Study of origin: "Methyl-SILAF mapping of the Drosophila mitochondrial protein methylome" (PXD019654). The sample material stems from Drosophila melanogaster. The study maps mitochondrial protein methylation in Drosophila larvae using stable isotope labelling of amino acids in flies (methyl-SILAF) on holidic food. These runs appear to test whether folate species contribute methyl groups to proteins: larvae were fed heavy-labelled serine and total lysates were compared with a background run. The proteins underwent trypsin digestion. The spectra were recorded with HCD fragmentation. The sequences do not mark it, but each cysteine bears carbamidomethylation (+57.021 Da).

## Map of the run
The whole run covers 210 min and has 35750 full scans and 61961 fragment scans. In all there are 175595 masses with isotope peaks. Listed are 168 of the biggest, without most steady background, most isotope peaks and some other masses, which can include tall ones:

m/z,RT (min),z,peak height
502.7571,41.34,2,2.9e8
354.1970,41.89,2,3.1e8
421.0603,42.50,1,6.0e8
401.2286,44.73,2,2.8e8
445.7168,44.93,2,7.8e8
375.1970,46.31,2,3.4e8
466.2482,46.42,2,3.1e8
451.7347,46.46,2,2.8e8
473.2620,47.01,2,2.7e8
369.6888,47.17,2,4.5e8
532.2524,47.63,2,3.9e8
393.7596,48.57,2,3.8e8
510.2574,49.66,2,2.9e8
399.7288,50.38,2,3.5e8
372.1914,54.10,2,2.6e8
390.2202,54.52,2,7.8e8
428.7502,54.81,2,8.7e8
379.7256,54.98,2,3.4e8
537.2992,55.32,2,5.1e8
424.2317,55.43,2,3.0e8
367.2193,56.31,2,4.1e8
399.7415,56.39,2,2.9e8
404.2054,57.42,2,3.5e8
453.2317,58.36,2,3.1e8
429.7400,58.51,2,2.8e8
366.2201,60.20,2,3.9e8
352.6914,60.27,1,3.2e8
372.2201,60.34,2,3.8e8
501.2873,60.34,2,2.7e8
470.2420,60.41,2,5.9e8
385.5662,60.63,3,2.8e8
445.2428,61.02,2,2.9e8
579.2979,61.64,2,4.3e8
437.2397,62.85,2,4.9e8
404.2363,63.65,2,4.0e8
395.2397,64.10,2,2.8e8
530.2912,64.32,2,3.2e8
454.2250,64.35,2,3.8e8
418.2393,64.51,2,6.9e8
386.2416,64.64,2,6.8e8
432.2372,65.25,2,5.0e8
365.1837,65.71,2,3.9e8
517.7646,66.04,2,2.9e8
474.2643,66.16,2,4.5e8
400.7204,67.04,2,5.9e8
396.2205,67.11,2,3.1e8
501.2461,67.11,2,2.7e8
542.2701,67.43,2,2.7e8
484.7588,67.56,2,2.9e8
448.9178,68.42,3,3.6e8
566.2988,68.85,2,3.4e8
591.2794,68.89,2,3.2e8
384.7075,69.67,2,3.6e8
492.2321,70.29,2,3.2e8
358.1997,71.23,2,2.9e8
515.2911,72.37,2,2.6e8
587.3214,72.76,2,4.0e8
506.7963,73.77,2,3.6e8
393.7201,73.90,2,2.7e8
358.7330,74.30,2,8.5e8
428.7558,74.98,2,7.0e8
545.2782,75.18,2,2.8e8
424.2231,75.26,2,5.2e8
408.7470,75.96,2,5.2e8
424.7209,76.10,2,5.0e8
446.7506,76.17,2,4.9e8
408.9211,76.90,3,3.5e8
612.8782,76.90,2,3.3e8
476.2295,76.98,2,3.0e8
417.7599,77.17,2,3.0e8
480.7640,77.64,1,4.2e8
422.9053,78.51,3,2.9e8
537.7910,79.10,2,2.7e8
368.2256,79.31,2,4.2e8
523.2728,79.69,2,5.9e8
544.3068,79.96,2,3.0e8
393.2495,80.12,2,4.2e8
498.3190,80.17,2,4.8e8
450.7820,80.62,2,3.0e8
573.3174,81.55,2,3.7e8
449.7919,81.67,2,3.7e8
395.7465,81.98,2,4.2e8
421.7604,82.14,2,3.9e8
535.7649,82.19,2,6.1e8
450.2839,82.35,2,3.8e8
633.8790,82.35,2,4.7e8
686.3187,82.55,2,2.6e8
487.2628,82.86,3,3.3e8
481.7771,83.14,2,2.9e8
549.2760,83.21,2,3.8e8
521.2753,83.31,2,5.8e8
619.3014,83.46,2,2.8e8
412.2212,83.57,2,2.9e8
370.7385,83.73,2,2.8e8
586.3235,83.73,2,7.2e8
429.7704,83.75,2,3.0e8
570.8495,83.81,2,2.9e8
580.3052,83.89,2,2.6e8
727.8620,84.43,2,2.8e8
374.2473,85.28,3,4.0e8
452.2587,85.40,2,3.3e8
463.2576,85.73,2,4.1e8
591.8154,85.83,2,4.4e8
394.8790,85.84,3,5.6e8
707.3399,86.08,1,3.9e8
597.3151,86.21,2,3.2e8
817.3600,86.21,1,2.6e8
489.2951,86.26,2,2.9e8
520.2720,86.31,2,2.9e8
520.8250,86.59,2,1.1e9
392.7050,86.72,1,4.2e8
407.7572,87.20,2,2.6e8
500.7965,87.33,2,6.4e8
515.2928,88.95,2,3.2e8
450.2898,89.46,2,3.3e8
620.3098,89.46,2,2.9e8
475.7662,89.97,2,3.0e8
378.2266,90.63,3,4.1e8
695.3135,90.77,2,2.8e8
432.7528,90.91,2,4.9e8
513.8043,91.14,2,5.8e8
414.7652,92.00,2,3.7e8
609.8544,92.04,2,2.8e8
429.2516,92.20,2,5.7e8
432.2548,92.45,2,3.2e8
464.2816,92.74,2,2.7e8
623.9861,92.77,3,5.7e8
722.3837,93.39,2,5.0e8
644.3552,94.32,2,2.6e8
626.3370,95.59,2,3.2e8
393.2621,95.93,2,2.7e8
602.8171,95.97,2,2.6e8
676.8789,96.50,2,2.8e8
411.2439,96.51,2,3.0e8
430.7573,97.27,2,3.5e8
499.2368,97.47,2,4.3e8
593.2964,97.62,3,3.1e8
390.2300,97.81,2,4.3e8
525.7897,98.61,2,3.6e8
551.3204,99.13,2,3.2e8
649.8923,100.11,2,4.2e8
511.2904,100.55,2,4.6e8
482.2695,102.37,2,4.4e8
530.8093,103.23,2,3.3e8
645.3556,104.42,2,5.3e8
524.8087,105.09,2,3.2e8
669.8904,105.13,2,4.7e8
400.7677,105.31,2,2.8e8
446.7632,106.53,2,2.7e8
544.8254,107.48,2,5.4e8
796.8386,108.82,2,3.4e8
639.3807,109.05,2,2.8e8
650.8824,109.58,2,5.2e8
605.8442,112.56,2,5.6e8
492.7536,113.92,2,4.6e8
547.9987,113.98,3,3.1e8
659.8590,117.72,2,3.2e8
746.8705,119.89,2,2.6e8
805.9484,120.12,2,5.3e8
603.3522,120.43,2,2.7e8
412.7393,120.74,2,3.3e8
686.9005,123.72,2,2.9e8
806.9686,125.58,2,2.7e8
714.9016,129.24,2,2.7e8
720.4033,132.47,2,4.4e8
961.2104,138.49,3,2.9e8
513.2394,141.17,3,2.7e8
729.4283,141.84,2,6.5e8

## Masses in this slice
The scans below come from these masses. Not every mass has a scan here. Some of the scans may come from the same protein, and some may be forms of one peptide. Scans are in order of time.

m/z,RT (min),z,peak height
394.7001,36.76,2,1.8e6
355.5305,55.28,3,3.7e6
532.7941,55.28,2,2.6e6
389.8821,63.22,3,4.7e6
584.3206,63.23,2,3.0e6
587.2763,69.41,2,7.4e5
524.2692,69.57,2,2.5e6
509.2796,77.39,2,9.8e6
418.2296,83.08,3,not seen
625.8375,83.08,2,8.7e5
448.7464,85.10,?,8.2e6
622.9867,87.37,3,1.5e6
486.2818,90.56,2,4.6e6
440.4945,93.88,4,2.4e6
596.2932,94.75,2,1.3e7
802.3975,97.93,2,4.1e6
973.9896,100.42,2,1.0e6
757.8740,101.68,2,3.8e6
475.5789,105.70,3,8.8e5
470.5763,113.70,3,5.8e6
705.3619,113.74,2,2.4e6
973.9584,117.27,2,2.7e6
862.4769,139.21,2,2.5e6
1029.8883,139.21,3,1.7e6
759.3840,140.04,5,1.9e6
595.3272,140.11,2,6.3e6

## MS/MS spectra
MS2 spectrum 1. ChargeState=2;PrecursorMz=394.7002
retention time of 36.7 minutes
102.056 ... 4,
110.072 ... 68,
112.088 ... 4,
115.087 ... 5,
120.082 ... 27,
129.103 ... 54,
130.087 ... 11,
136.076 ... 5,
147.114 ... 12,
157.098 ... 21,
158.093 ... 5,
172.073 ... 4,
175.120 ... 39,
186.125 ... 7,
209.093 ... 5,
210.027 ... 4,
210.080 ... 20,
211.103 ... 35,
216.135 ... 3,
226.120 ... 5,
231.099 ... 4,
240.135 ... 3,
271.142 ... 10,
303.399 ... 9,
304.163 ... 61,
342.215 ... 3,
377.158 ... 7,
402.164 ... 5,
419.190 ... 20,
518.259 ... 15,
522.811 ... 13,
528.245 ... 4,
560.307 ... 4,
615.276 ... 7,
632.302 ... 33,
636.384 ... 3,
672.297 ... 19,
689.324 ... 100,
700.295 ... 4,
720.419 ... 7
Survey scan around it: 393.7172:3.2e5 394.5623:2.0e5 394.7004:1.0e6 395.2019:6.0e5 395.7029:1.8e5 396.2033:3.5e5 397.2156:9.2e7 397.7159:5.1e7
Interpretation: VGNVDER
Conf.: 0.99
Competing matches: none close
Explained peaks: 102.056 immonium E, 112.088 immonium R-NH3, 129.103 a2, 157.098 b2, 158.093 y1-NH3, 172.073 GN internal, 175.120 y1, 271.142 b3, 304.163 y2, 402.164 y3-NH3, 419.190 y3, 518.259 y4, 615.276 y5-NH3, 632.302 y5, 672.297 y6-NH3, 689.324 y6

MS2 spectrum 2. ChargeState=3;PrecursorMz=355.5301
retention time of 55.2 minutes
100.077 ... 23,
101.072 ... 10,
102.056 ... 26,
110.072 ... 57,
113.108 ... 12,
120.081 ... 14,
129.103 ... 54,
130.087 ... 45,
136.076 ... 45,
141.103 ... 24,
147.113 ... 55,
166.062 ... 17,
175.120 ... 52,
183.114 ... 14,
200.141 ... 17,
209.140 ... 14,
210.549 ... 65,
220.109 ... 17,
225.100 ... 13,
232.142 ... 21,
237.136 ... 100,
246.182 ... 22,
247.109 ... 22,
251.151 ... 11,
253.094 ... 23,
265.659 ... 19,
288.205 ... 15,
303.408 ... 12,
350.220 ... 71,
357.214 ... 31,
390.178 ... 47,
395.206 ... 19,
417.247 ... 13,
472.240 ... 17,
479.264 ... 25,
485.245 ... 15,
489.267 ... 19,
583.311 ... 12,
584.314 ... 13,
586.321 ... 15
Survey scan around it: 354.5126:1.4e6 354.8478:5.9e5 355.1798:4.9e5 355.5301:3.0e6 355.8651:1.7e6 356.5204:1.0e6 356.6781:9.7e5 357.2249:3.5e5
Interpretation: VHIEPNEVK
Conf.: 0.99
Competing matches: none close
Explained peaks: 102.056 immonium E, 110.072 immonium H, 129.103 y1-H2O, 130.087 y1-NH3, 147.113 y1, 209.140 a2, 237.136 b2, 246.182 y2, 251.151 HI internal, 350.220 b3, 357.214 y3-H2O, 472.240 y4-NH3, 479.264 b4, 489.267 y4, 586.321 y5

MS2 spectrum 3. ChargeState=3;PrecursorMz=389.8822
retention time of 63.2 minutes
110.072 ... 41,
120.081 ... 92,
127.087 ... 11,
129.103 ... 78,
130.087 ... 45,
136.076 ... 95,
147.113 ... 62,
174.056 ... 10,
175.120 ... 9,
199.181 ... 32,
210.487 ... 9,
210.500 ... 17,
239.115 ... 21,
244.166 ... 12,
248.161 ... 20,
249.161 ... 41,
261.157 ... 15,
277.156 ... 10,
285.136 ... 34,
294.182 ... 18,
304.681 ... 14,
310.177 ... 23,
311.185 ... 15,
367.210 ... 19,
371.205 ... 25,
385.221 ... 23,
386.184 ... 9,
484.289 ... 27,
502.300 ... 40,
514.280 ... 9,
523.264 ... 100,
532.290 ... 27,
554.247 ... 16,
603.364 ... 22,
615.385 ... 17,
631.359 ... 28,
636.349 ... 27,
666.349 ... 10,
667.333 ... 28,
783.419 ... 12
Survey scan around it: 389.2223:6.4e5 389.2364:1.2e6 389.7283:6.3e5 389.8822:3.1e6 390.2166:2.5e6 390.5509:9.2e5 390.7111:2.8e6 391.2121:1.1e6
Interpretation: GPRPDIFHTK
Conf.: 0.99
Competing matches: none close
Explained peaks: 110.072 immonium H, 120.081 immonium F, 127.087 a2, 129.103 y1-H2O, 130.087 y1-NH3, 147.113 y1, 239.115 HT internal, 248.161 y2, 285.136 FH internal, 311.185 b3, 367.210 y3-H2O, 385.221 y3, 386.184 FHT internal, 514.280 y4-H2O, 523.264 b5, 532.290 y4, 636.349 b6, 783.419 b7

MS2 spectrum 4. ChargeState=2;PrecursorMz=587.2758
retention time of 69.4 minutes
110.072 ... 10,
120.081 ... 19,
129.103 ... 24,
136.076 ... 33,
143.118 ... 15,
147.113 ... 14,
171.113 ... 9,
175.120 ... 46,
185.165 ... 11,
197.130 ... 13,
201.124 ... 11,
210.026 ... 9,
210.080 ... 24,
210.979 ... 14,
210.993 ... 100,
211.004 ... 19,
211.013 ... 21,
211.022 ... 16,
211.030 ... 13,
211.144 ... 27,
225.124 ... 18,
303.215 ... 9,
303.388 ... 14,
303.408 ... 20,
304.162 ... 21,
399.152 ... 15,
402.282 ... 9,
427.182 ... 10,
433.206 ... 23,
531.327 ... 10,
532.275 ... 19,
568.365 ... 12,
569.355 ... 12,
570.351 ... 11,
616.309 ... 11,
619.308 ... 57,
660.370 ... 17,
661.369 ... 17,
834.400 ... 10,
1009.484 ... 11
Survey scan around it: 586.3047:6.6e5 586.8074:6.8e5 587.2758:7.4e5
Interpretation: [-17.0265]-QLDSQSVEER
Conf.: 0.99
Competing matches: none close
Explained peaks: 175.120 y1, 197.130 a2, 225.124 b2, 304.162 y2, 427.182 b4, 433.206 y3, 532.275 y4, 619.308 y5, 834.400 y7

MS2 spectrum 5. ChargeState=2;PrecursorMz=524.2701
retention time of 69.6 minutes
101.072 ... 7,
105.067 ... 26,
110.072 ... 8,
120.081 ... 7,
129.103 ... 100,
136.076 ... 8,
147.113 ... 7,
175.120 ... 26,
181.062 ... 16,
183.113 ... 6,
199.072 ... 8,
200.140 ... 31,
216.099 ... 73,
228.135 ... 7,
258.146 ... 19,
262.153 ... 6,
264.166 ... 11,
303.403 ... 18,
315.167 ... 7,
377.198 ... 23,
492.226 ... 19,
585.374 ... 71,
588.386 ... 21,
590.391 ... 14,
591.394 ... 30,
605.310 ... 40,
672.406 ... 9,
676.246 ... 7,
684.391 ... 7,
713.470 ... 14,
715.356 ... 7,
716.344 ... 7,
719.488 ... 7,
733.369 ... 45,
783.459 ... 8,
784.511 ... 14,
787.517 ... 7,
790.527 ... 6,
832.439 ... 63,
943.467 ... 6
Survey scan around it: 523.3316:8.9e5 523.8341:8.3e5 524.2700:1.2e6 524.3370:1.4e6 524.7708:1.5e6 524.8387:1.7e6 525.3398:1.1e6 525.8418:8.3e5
Interpretation: SQVQIDAMR
Conf.: 0.99
Competing matches: none close
Explained peaks: 101.072 immonium Q, 175.120 y1, 199.072 b2-NH3, 216.099 b2, 315.167 b3, 377.198 y3, 492.226 y4, 605.310 y5, 715.356 y6-H2O, 716.344 y6-NH3, 733.369 y6, 832.439 y7, 943.467 y8-NH3

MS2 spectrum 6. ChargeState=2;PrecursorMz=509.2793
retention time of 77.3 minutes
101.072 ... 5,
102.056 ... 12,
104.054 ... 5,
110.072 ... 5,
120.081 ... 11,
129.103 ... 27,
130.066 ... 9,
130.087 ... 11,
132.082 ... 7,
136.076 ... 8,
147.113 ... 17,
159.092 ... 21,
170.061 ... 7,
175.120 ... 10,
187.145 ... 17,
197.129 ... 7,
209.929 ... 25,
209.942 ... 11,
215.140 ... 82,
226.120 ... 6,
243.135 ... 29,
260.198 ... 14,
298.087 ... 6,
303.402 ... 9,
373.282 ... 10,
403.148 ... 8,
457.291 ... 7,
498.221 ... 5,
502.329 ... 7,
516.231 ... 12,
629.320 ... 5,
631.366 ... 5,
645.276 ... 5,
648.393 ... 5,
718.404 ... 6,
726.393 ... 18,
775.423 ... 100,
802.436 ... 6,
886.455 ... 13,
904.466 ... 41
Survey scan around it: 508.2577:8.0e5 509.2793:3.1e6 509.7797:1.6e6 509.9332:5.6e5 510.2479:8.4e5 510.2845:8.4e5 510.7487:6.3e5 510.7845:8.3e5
Interpretation: LEGSEELLK
Conf.: 0.99
Competing matches: none close
Explained peaks: 102.056 immonium E, 129.103 y1-H2O, 130.087 y1-NH3, 147.113 y1, 215.140 a2, 243.135 b2, 260.198 y2, 373.282 y3, 403.148 EGSE internal, 498.221 b5-H2O, 502.329 y4, 516.231 b5, 631.366 y5, 645.276 b6, 718.404 y6, 775.423 y7, 886.455 y8-H2O, 904.466 y8

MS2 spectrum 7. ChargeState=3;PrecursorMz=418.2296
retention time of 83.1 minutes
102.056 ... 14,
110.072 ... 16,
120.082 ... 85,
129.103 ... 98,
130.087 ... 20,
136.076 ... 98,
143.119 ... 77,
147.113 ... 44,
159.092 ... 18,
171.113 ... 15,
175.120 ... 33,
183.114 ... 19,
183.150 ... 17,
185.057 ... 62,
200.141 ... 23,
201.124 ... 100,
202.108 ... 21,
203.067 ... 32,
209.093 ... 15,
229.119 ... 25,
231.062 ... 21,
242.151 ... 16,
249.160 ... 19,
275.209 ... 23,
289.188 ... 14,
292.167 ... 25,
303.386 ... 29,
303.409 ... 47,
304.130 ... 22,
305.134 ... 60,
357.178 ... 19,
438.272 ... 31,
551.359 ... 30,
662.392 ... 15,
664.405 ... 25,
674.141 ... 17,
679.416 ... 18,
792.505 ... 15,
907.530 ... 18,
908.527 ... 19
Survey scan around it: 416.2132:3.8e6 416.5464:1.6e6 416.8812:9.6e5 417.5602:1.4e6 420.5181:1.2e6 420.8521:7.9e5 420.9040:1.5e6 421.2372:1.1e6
Interpretation: DDIDIQIYKK at M+2
Conf.: 0.99
Competing matches: none close
Explained peaks: 129.103 y1-H2O, 130.087 y1-NH3, 136.076 immonium Y, 147.113 y1, 203.067 a2, 231.062 b2, 275.209 y2, 357.178 DIQ internal, 438.272 y3, 551.359 y4, 662.392 y5-NH3, 679.416 y5, 792.505 y6, 907.530 y7, 908.527 y7 M+1

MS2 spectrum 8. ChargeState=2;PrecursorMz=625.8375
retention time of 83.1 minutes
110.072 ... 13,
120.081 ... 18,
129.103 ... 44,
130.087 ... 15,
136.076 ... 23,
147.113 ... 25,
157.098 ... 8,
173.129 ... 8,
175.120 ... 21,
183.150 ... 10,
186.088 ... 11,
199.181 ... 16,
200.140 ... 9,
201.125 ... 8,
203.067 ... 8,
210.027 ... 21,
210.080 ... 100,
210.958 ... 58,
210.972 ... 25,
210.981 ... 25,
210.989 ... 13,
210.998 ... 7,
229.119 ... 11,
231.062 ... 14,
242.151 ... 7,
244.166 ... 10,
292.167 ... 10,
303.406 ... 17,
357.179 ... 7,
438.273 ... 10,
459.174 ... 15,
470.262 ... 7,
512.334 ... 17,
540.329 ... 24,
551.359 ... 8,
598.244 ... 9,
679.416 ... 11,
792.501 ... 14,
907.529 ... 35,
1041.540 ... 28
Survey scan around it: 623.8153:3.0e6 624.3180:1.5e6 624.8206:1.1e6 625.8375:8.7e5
Interpretation: DDIDIQIYKK
Conf.: 0.99
Competing matches: none close
Explained peaks: 129.103 y1-H2O, 130.087 y1-NH3, 136.076 immonium Y, 147.113 y1, 203.067 a2, 231.062 b2, 357.179 DIQ internal, 438.273 y3, 459.174 b4, 470.262 IDIQ internal, 551.359 y4, 679.416 y5, 792.501 y6, 907.529 y7

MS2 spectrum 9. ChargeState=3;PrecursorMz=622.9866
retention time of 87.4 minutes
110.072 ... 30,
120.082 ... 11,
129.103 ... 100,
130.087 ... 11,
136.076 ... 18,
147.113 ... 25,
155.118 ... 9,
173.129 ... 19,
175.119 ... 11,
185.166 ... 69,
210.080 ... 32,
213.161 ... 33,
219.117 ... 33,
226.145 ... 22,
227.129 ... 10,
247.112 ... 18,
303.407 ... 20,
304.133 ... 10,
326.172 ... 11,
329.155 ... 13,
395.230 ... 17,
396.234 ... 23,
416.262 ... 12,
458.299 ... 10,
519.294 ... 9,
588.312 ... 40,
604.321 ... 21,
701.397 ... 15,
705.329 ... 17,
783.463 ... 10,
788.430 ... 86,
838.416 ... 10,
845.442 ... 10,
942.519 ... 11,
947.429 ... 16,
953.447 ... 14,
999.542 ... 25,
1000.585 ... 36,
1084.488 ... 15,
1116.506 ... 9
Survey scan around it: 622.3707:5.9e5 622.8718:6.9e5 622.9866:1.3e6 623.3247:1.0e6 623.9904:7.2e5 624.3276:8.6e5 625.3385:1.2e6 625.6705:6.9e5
Interpretation: FERDDGQVHPLDPTKL
Conf.: 0.60
Competing matches: none close
Explained peaks: 110.072 immonium H, 120.082 immonium F, 458.299 y4, 705.329 b12^2, 783.463 y7, 947.429 b8, 1084.488 b9

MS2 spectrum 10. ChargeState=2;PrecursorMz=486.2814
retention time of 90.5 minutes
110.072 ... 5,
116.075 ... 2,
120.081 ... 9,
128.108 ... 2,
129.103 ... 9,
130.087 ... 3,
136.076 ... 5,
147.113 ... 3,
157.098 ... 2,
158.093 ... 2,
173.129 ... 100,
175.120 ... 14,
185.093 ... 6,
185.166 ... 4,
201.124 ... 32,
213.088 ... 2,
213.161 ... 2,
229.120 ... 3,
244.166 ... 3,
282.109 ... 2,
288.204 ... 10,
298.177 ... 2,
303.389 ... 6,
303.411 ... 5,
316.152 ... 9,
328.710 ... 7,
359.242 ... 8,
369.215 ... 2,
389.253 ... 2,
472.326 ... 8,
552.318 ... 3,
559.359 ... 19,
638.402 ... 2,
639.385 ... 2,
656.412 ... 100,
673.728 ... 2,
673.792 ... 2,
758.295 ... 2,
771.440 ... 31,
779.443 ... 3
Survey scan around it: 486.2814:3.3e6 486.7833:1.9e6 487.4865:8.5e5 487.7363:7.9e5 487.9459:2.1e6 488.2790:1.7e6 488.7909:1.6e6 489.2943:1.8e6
Interpretation: SLDPSLALR
Conf.: 0.99
Competing matches: none close
Explained peaks: 157.098 PS-CO internal, 158.093 y1-NH3, 173.129 a2, 175.120 y1, 185.093 PS internal, 201.124 b2, 213.088 DP internal, 229.120 LD internal, 288.204 y2, 298.177 PSL internal, 316.152 b3, 328.710 y6^2, 359.242 y3, 369.215 PSLA internal, 472.326 y4, 559.359 y5, 638.402 y6-H2O, 639.385 y6-NH3, 656.412 y6, 771.440 y7

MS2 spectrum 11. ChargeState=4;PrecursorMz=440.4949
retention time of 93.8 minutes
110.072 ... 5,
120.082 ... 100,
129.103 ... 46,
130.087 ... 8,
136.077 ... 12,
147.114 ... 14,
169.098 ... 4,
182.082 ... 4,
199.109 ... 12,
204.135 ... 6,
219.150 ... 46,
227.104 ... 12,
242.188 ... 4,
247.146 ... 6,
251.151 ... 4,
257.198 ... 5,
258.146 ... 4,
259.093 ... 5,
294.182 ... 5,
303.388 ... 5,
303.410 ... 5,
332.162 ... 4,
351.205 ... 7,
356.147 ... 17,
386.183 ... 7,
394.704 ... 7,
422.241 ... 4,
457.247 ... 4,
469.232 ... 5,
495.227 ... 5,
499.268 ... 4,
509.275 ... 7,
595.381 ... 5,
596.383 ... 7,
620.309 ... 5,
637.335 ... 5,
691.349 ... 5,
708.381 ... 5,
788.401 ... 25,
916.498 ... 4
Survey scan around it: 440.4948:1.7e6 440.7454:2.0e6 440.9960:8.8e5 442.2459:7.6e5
Interpretation: FVPEEIKKPAYYFK
Conf.: 0.99
Competing matches: none close
Explained peaks: 120.082 immonium F, 129.103 y1-H2O, 130.087 y1-NH3, 136.077 immonium Y, 147.114 y1, 169.098 PA internal, 199.109 PE-CO internal, 219.150 a2, 227.104 PE internal, 242.188 IK internal, 247.146 b2, 257.198 KK internal, 259.093 EE internal, 294.182 y2, 332.162 PAY internal, 356.147 PEE internal, 394.704 y6^2, 422.241 b7^2, 457.247 y3, 469.232 PEEI internal, 495.227 PAYY internal, 620.309 y4, 691.349 y5, 708.381 y11^2, 788.401 y6, 916.498 y7
Probably co-isolated: FTHILAGASAFGK (3+), giving 204.135 y2, 351.205 y3, 386.183 b3, 499.268 b4, 509.275 y5, 637.335 y7

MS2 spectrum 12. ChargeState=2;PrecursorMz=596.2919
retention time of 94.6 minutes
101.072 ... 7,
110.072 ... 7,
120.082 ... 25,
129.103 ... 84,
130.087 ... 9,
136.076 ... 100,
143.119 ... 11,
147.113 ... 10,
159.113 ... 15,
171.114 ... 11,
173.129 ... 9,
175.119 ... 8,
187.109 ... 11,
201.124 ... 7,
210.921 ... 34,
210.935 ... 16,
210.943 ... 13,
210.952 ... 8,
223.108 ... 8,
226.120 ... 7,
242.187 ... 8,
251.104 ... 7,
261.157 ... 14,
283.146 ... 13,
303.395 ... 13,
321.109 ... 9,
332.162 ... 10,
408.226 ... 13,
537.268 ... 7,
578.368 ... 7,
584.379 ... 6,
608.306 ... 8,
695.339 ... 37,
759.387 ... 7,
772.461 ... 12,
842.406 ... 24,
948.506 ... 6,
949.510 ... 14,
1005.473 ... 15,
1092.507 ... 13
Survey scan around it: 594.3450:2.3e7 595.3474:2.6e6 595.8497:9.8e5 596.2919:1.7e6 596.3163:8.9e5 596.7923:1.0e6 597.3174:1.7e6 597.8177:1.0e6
Interpretation: VSYFSAEFNK
Conf.: 0.99
Competing matches: none close
Explained peaks: 120.082 immonium F, 129.103 y1-H2O, 130.087 y1-NH3, 136.076 immonium Y, 147.113 y1, 159.113 a2, 187.109 b2, 223.108 SY-CO internal, 251.104 SY internal, 261.157 y2, 332.162 b3-H2O, 408.226 y3, 537.268 y4, 608.306 y5, 695.339 y6, 842.406 y7, 1005.473 y8, 1092.507 y9

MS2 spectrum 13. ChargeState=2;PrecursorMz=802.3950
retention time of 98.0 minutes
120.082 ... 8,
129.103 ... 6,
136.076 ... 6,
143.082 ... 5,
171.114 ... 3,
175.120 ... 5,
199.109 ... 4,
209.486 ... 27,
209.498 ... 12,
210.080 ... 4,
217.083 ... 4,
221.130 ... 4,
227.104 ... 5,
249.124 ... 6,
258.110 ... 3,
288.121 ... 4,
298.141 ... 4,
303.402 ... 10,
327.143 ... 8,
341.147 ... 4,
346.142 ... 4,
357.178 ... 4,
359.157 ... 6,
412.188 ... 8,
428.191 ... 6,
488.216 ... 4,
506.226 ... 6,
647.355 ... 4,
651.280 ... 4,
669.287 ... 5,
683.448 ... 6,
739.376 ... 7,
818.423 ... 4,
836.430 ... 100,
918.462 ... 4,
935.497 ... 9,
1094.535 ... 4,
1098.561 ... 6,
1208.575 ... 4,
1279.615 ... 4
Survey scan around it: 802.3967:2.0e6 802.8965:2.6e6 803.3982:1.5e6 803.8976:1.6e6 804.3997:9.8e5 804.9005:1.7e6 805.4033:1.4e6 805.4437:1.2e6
Interpretation: AADTFYVPPTITHNG
Conf.: 0.99
Competing matches: none close
Explained peaks: 120.082 immonium F, 136.076 immonium Y, 143.082 b2, 171.114 PT-CO internal, 199.109 PT internal, 217.083 DT internal, 221.130 TF-CO internal, 249.124 TF internal, 258.110 b3, 288.121 ADT internal, 327.143 y3, 341.147 b4-H2O, 359.157 b4, 412.188 TFY internal, 428.191 y4, 488.216 b5-H2O, 506.226 b5, 647.355 PPTITH internal, 651.280 b6-H2O, 669.287 b6, 739.376 y7, 818.423 y8-H2O, 836.430 y8, 935.497 y9, 1098.561 y10

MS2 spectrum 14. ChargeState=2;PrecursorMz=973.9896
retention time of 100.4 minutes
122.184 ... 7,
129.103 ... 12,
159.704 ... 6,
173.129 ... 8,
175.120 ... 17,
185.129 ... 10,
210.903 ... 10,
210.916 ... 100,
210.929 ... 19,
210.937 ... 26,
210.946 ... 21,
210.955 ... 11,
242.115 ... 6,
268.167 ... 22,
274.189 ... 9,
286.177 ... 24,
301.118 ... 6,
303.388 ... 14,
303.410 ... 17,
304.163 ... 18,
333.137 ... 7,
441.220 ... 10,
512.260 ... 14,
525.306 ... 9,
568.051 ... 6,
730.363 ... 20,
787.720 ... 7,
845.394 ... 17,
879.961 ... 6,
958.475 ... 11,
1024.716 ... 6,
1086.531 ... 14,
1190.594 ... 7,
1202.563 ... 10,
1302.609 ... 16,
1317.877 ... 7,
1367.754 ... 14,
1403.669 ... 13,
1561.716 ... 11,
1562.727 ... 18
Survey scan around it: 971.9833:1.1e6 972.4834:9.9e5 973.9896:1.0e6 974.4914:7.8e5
Interpretation: LATVGTTTDQIDAFAHER at M+1
Conf.: 0.99
Competing matches: none close
Explained peaks: 175.120 y1, 185.129 b2, 268.167 b3-H2O, 286.177 b3, 304.163 y2, 441.220 y3, 512.260 y4, 525.306 b6-H2O, 730.363 y6, 845.394 y7, 958.475 y8, 1086.531 y9, 1302.609 y11, 1403.669 y12, 1561.716 y14, 1562.727 y14 M+1

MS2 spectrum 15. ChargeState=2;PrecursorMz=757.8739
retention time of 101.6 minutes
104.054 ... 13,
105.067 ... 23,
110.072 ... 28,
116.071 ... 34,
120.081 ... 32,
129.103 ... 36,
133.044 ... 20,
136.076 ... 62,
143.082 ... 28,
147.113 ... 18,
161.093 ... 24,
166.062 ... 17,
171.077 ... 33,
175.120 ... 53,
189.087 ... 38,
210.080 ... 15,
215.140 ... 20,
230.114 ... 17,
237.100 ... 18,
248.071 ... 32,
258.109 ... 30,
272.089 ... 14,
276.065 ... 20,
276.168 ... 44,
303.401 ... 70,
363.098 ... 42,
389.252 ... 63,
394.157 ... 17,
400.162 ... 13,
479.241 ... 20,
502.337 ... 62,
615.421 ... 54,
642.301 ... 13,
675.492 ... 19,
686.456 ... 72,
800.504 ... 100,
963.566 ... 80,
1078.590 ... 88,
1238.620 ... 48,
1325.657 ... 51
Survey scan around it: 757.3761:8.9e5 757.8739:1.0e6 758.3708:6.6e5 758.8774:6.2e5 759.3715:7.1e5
Interpretation: STSCDYNALLLTR at M+1
Conf.: 0.99
Competing matches: none close
Explained peaks: 133.044 immonium C(cam), 136.076 immonium Y, 161.093 a2, 171.077 b2-H2O, 175.120 y1, 189.087 b2, 215.140 LT internal, 248.071 SC internal, 258.109 b3-H2O, 276.065 CD internal, 276.168 y2, 363.098 SCD internal, 389.252 y3, 502.337 y4, 615.421 y5, 686.456 y6, 800.504 y7, 963.566 y8, 1078.590 y9, 1238.620 y10, 1325.657 y11

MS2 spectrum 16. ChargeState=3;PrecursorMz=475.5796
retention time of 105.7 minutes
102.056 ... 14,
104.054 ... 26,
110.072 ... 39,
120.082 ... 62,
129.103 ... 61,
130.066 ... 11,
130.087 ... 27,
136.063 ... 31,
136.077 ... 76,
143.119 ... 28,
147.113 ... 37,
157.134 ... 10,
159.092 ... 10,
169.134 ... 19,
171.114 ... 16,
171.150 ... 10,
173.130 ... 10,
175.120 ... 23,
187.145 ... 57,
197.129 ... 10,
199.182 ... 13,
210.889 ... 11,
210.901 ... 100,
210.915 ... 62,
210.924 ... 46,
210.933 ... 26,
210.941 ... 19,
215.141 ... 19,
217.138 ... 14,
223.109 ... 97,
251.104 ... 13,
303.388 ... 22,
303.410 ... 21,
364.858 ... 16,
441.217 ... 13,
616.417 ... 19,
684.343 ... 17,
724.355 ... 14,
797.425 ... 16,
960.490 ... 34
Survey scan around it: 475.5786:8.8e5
Interpretation: SYTLYLKDYMK
Conf.: 0.95
Competing matches: none close
Explained peaks: 104.054 immonium M, 129.103 y1-H2O, 130.087 y1-NH3, 136.077 immonium Y, 147.113 y1, 223.109 a2, 251.104 b2, 441.217 y3, 684.343 y5, 797.425 y6, 960.490 y7

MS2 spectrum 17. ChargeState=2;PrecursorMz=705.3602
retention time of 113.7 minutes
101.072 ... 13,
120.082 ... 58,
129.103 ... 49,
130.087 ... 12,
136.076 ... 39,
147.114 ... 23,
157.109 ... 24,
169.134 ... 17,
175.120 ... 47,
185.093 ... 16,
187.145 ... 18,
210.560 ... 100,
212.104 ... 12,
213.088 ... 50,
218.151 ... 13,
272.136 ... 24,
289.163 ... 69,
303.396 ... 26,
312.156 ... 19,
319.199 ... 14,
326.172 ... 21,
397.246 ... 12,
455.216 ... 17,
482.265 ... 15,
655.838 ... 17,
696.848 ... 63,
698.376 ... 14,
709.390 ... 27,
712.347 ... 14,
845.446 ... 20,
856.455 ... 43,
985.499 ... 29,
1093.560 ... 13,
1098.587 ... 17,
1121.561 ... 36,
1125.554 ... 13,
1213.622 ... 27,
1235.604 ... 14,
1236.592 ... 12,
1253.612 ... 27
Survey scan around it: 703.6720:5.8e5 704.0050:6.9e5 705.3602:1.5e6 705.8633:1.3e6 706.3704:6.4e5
Interpretation: RQNLWFFENR
Conf.: 0.99
Competing matches: none close
Explained peaks: 101.072 immonium Q, 120.082 immonium F, 157.109 y1-H2O, 175.120 y1, 272.136 y2-NH3, 289.163 y2, 696.848 parent-NH3^2, 698.376 b5, 712.347 y5, 845.446 b6, 1093.560 a8, 1121.561 b8, 1125.554 y8, 1235.604 b9, 1236.592 y9-NH3, 1253.612 y9
Probably co-isolated: VPDLEFGGIYTAK (2+), giving 147.114 y1, 218.151 y2, 312.156 b3, 319.199 y3, 482.265 y4, 709.390 y7, 856.455 y8, 985.499 y9, 1098.587 y10, 1213.622 y11

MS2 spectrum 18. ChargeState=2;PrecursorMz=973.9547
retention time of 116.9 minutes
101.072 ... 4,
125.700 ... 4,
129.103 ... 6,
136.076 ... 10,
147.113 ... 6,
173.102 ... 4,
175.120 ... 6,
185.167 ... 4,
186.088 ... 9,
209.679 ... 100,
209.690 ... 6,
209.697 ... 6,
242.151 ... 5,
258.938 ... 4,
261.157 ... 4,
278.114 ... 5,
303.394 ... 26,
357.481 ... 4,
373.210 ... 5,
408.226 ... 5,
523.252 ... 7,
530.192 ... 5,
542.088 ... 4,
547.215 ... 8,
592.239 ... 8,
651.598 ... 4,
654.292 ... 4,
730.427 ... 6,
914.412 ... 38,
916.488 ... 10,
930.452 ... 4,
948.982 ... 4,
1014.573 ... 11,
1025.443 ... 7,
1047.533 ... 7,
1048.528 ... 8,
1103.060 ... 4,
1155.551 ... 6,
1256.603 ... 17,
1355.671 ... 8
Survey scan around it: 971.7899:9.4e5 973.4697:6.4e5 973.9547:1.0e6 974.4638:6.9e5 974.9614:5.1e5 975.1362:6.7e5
Interpretation: ANENYVTLQPYMDFNK
Conf.: 0.99
Competing matches: none close
Explained peaks: 101.072 immonium Q, 129.103 y1-H2O, 136.076 immonium Y, 147.113 y1, 186.088 b2, 261.157 y2, 408.226 y3, 523.252 y4, 592.239 b5, 654.292 y5, 914.412 y7, 1025.443 y8-NH3, 1155.551 y9, 1256.603 y10, 1355.671 y11

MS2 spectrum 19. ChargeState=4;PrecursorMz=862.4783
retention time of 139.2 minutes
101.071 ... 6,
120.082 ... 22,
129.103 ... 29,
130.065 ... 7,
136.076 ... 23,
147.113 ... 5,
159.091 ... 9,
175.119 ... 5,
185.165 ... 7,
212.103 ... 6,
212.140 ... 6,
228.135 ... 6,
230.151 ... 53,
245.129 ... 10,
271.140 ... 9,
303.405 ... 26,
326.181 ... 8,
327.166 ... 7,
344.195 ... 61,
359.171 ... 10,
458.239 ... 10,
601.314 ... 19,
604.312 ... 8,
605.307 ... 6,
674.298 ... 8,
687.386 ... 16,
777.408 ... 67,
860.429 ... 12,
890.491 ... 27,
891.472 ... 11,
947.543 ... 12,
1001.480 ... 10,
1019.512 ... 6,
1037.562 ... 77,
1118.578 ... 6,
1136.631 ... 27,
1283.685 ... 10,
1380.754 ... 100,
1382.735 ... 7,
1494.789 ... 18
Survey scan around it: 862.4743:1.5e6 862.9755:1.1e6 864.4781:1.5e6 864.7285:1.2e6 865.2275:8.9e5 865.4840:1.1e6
Interpretation: unassigned

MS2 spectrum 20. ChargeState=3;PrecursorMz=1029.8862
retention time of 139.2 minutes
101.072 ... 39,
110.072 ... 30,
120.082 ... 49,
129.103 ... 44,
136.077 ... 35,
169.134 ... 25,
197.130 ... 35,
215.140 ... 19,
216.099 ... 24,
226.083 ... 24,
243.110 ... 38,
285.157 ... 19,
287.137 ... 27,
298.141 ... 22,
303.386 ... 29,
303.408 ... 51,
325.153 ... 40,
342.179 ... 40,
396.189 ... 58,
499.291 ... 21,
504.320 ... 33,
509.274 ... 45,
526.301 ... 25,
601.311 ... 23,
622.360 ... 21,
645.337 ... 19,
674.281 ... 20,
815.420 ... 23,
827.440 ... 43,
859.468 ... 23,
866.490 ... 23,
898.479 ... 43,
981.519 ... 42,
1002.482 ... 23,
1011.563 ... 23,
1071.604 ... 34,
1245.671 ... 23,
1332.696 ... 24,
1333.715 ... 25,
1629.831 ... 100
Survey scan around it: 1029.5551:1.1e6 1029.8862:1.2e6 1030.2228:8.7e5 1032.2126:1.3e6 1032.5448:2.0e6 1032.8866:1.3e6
Interpretation: QNVALLGYVLTGQVPEASSFLASNSAALHK at M+2
Conf.: 0.80
Competing matches: QNVALLGYVLTGQ[+0.9840]VPEASSFLASNSAALHK at M+1 (0.10)
Either deamidation, or the instrument picked a heavier isotope.
Explained peaks, taking the likeliest candidate: 101.072 a1, 110.072 immonium H, 120.082 immonium F, 129.103 y1-H2O, 136.077 immonium Y, 169.134 VP-CO internal, 197.130 VP internal, 215.140 LT internal, 226.083 b2-NH3, 243.110 b2, 285.157 NVA internal, 287.137 TGQ internal, 298.141 PEA internal, 325.153 b3-NH3, 342.179 b3, 396.189 b4-NH3, 509.274 b5-NH3, 526.301 b5, 622.360 b6-NH3, 815.420 y16^2, 827.440 y8, 859.468 b8, 898.479 y9, 1011.563 y10, 1245.671 y12, 1332.696 y13, 1629.831 y16

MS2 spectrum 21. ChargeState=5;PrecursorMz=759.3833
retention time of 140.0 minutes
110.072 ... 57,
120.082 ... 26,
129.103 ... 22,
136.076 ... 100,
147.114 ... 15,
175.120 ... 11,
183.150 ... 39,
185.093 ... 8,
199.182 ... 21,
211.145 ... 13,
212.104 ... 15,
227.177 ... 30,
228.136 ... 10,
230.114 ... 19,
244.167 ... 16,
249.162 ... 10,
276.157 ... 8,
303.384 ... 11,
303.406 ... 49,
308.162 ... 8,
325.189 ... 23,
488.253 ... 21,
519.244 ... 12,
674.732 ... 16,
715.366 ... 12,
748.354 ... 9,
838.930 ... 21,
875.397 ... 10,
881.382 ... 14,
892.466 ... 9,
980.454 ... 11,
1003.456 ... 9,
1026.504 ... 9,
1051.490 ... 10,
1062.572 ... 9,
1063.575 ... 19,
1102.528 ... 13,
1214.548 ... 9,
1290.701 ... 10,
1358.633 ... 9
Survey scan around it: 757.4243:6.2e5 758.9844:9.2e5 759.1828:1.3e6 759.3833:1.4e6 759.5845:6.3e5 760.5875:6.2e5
Interpretation: QTLYPIEDDFIHDYLHLPNLLHVQCPVGGEEK at M+3
Conf.: 0.90
Competing matches: none close
Explained peaks: 110.072 immonium H, 120.082 immonium F, 129.103 y1-H2O, 136.076 immonium Y, 147.114 y1, 183.150 PI-CO internal, 199.182 LL-CO internal, 211.145 PI internal, 212.104 b2-H2O, 227.177 LL internal, 228.136 NL internal, 230.114 b2, 276.157 y2, 325.189 b3-H2O, 488.253 b4-H2O, 519.244 y5, 715.366 y7, 838.930 y15^2, 875.397 y8, 1003.456 y9, 1102.528 y10

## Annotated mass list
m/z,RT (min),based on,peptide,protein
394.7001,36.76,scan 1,VGNVDER,Methionine aminopeptidase (H1UUC3)
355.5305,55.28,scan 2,VHIEPNEVK,GH04973p (Q9VIV6)
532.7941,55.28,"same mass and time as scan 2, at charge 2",VHIEPNEVK,GH04973p (Q9VIV6)
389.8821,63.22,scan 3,GPRPDIFHTK,GH04973p (Q9VIV6)
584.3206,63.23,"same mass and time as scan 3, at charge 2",GPRPDIFHTK,GH04973p (Q9VIV6)
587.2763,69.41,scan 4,[-17.0265]-QLDSQSVEER,LD24471p (O77477)
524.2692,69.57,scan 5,SQVQIDAMR,Methionine aminopeptidase (H1UUC3)
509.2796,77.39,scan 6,LEGSEELLK,LD24471p (O77477)
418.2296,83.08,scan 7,DDIDIQIYKK at M+2,LD24471p (O77477)
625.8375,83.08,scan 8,DDIDIQIYKK,LD24471p (O77477)
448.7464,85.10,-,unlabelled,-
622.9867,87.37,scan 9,FERDDGQVHPLDPTKL (uncertain),"GH04973p (Q9VIV6), if the peptide is right"
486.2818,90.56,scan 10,SLDPSLALR,GH04973p (Q9VIV6)
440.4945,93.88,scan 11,FVPEEIKKPAYYFK,Methionine aminopeptidase (H1UUC3)
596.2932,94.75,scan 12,VSYFSAEFNK,LD24471p (O77477)
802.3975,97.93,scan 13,AADTFYVPPTITHNG,LD24471p (O77477)
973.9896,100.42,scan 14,LATVGTTTDQIDAFAHER at M+1,Methionine aminopeptidase (H1UUC3)
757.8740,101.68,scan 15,STSCDYNALLLTR at M+1,GH04973p (Q9VIV6)
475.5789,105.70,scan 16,SYTLYLKDYMK,Tctp
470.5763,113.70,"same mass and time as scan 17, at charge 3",RQNLWFFENR,LD24471p (O77477)
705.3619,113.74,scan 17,RQNLWFFENR,LD24471p (O77477)
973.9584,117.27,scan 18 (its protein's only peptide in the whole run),ANENYVTLQPYMDFNK,Slimp (rests on one peptide)
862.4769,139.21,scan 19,unlabelled,-
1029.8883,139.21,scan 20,QNVALLGYVLTGQVPEASSFLASNSAALHK at M+2 (uncertain),LD24471p (O77477)
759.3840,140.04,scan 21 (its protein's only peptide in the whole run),QTLYPIEDDFIHDYLHLPNLLHVQCPVGGEEK at M+3,Slimp (rests on one peptide)
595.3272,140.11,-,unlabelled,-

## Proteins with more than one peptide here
- Scans 1, 5, 11 and 14: 4 peptides of Methionine aminopeptidase (CG5188-RA, H1UUC3). These scans cover residues 52-65, 80-88, 104-121 and 186-192 of its 322 residues.
- Scans 2, 3, 10 and 15: 4 peptides of GH04973p (Dmel\CG10194, Q9VIV6). These scans cover residues 25-37, 86-95, 100-108 and 206-214 of its 351 residues. Scan 9 may belong here too.
- Scans 4, 6, 7, 8, 12, 13, 17 and 20: 7 peptides of LD24471p (LD24471, O77477). These scans cover residues 16-25, 224-253, 268-276, 332-341, 356-375 and 392-406 of its 406 residues.
- Scans 18 and 21: 2 peptides of Serine--tRNA synthetase-like protein Slimp (Slimp, Q95T19). These scans cover residues 32-47 and 131-162 of its 464 residues.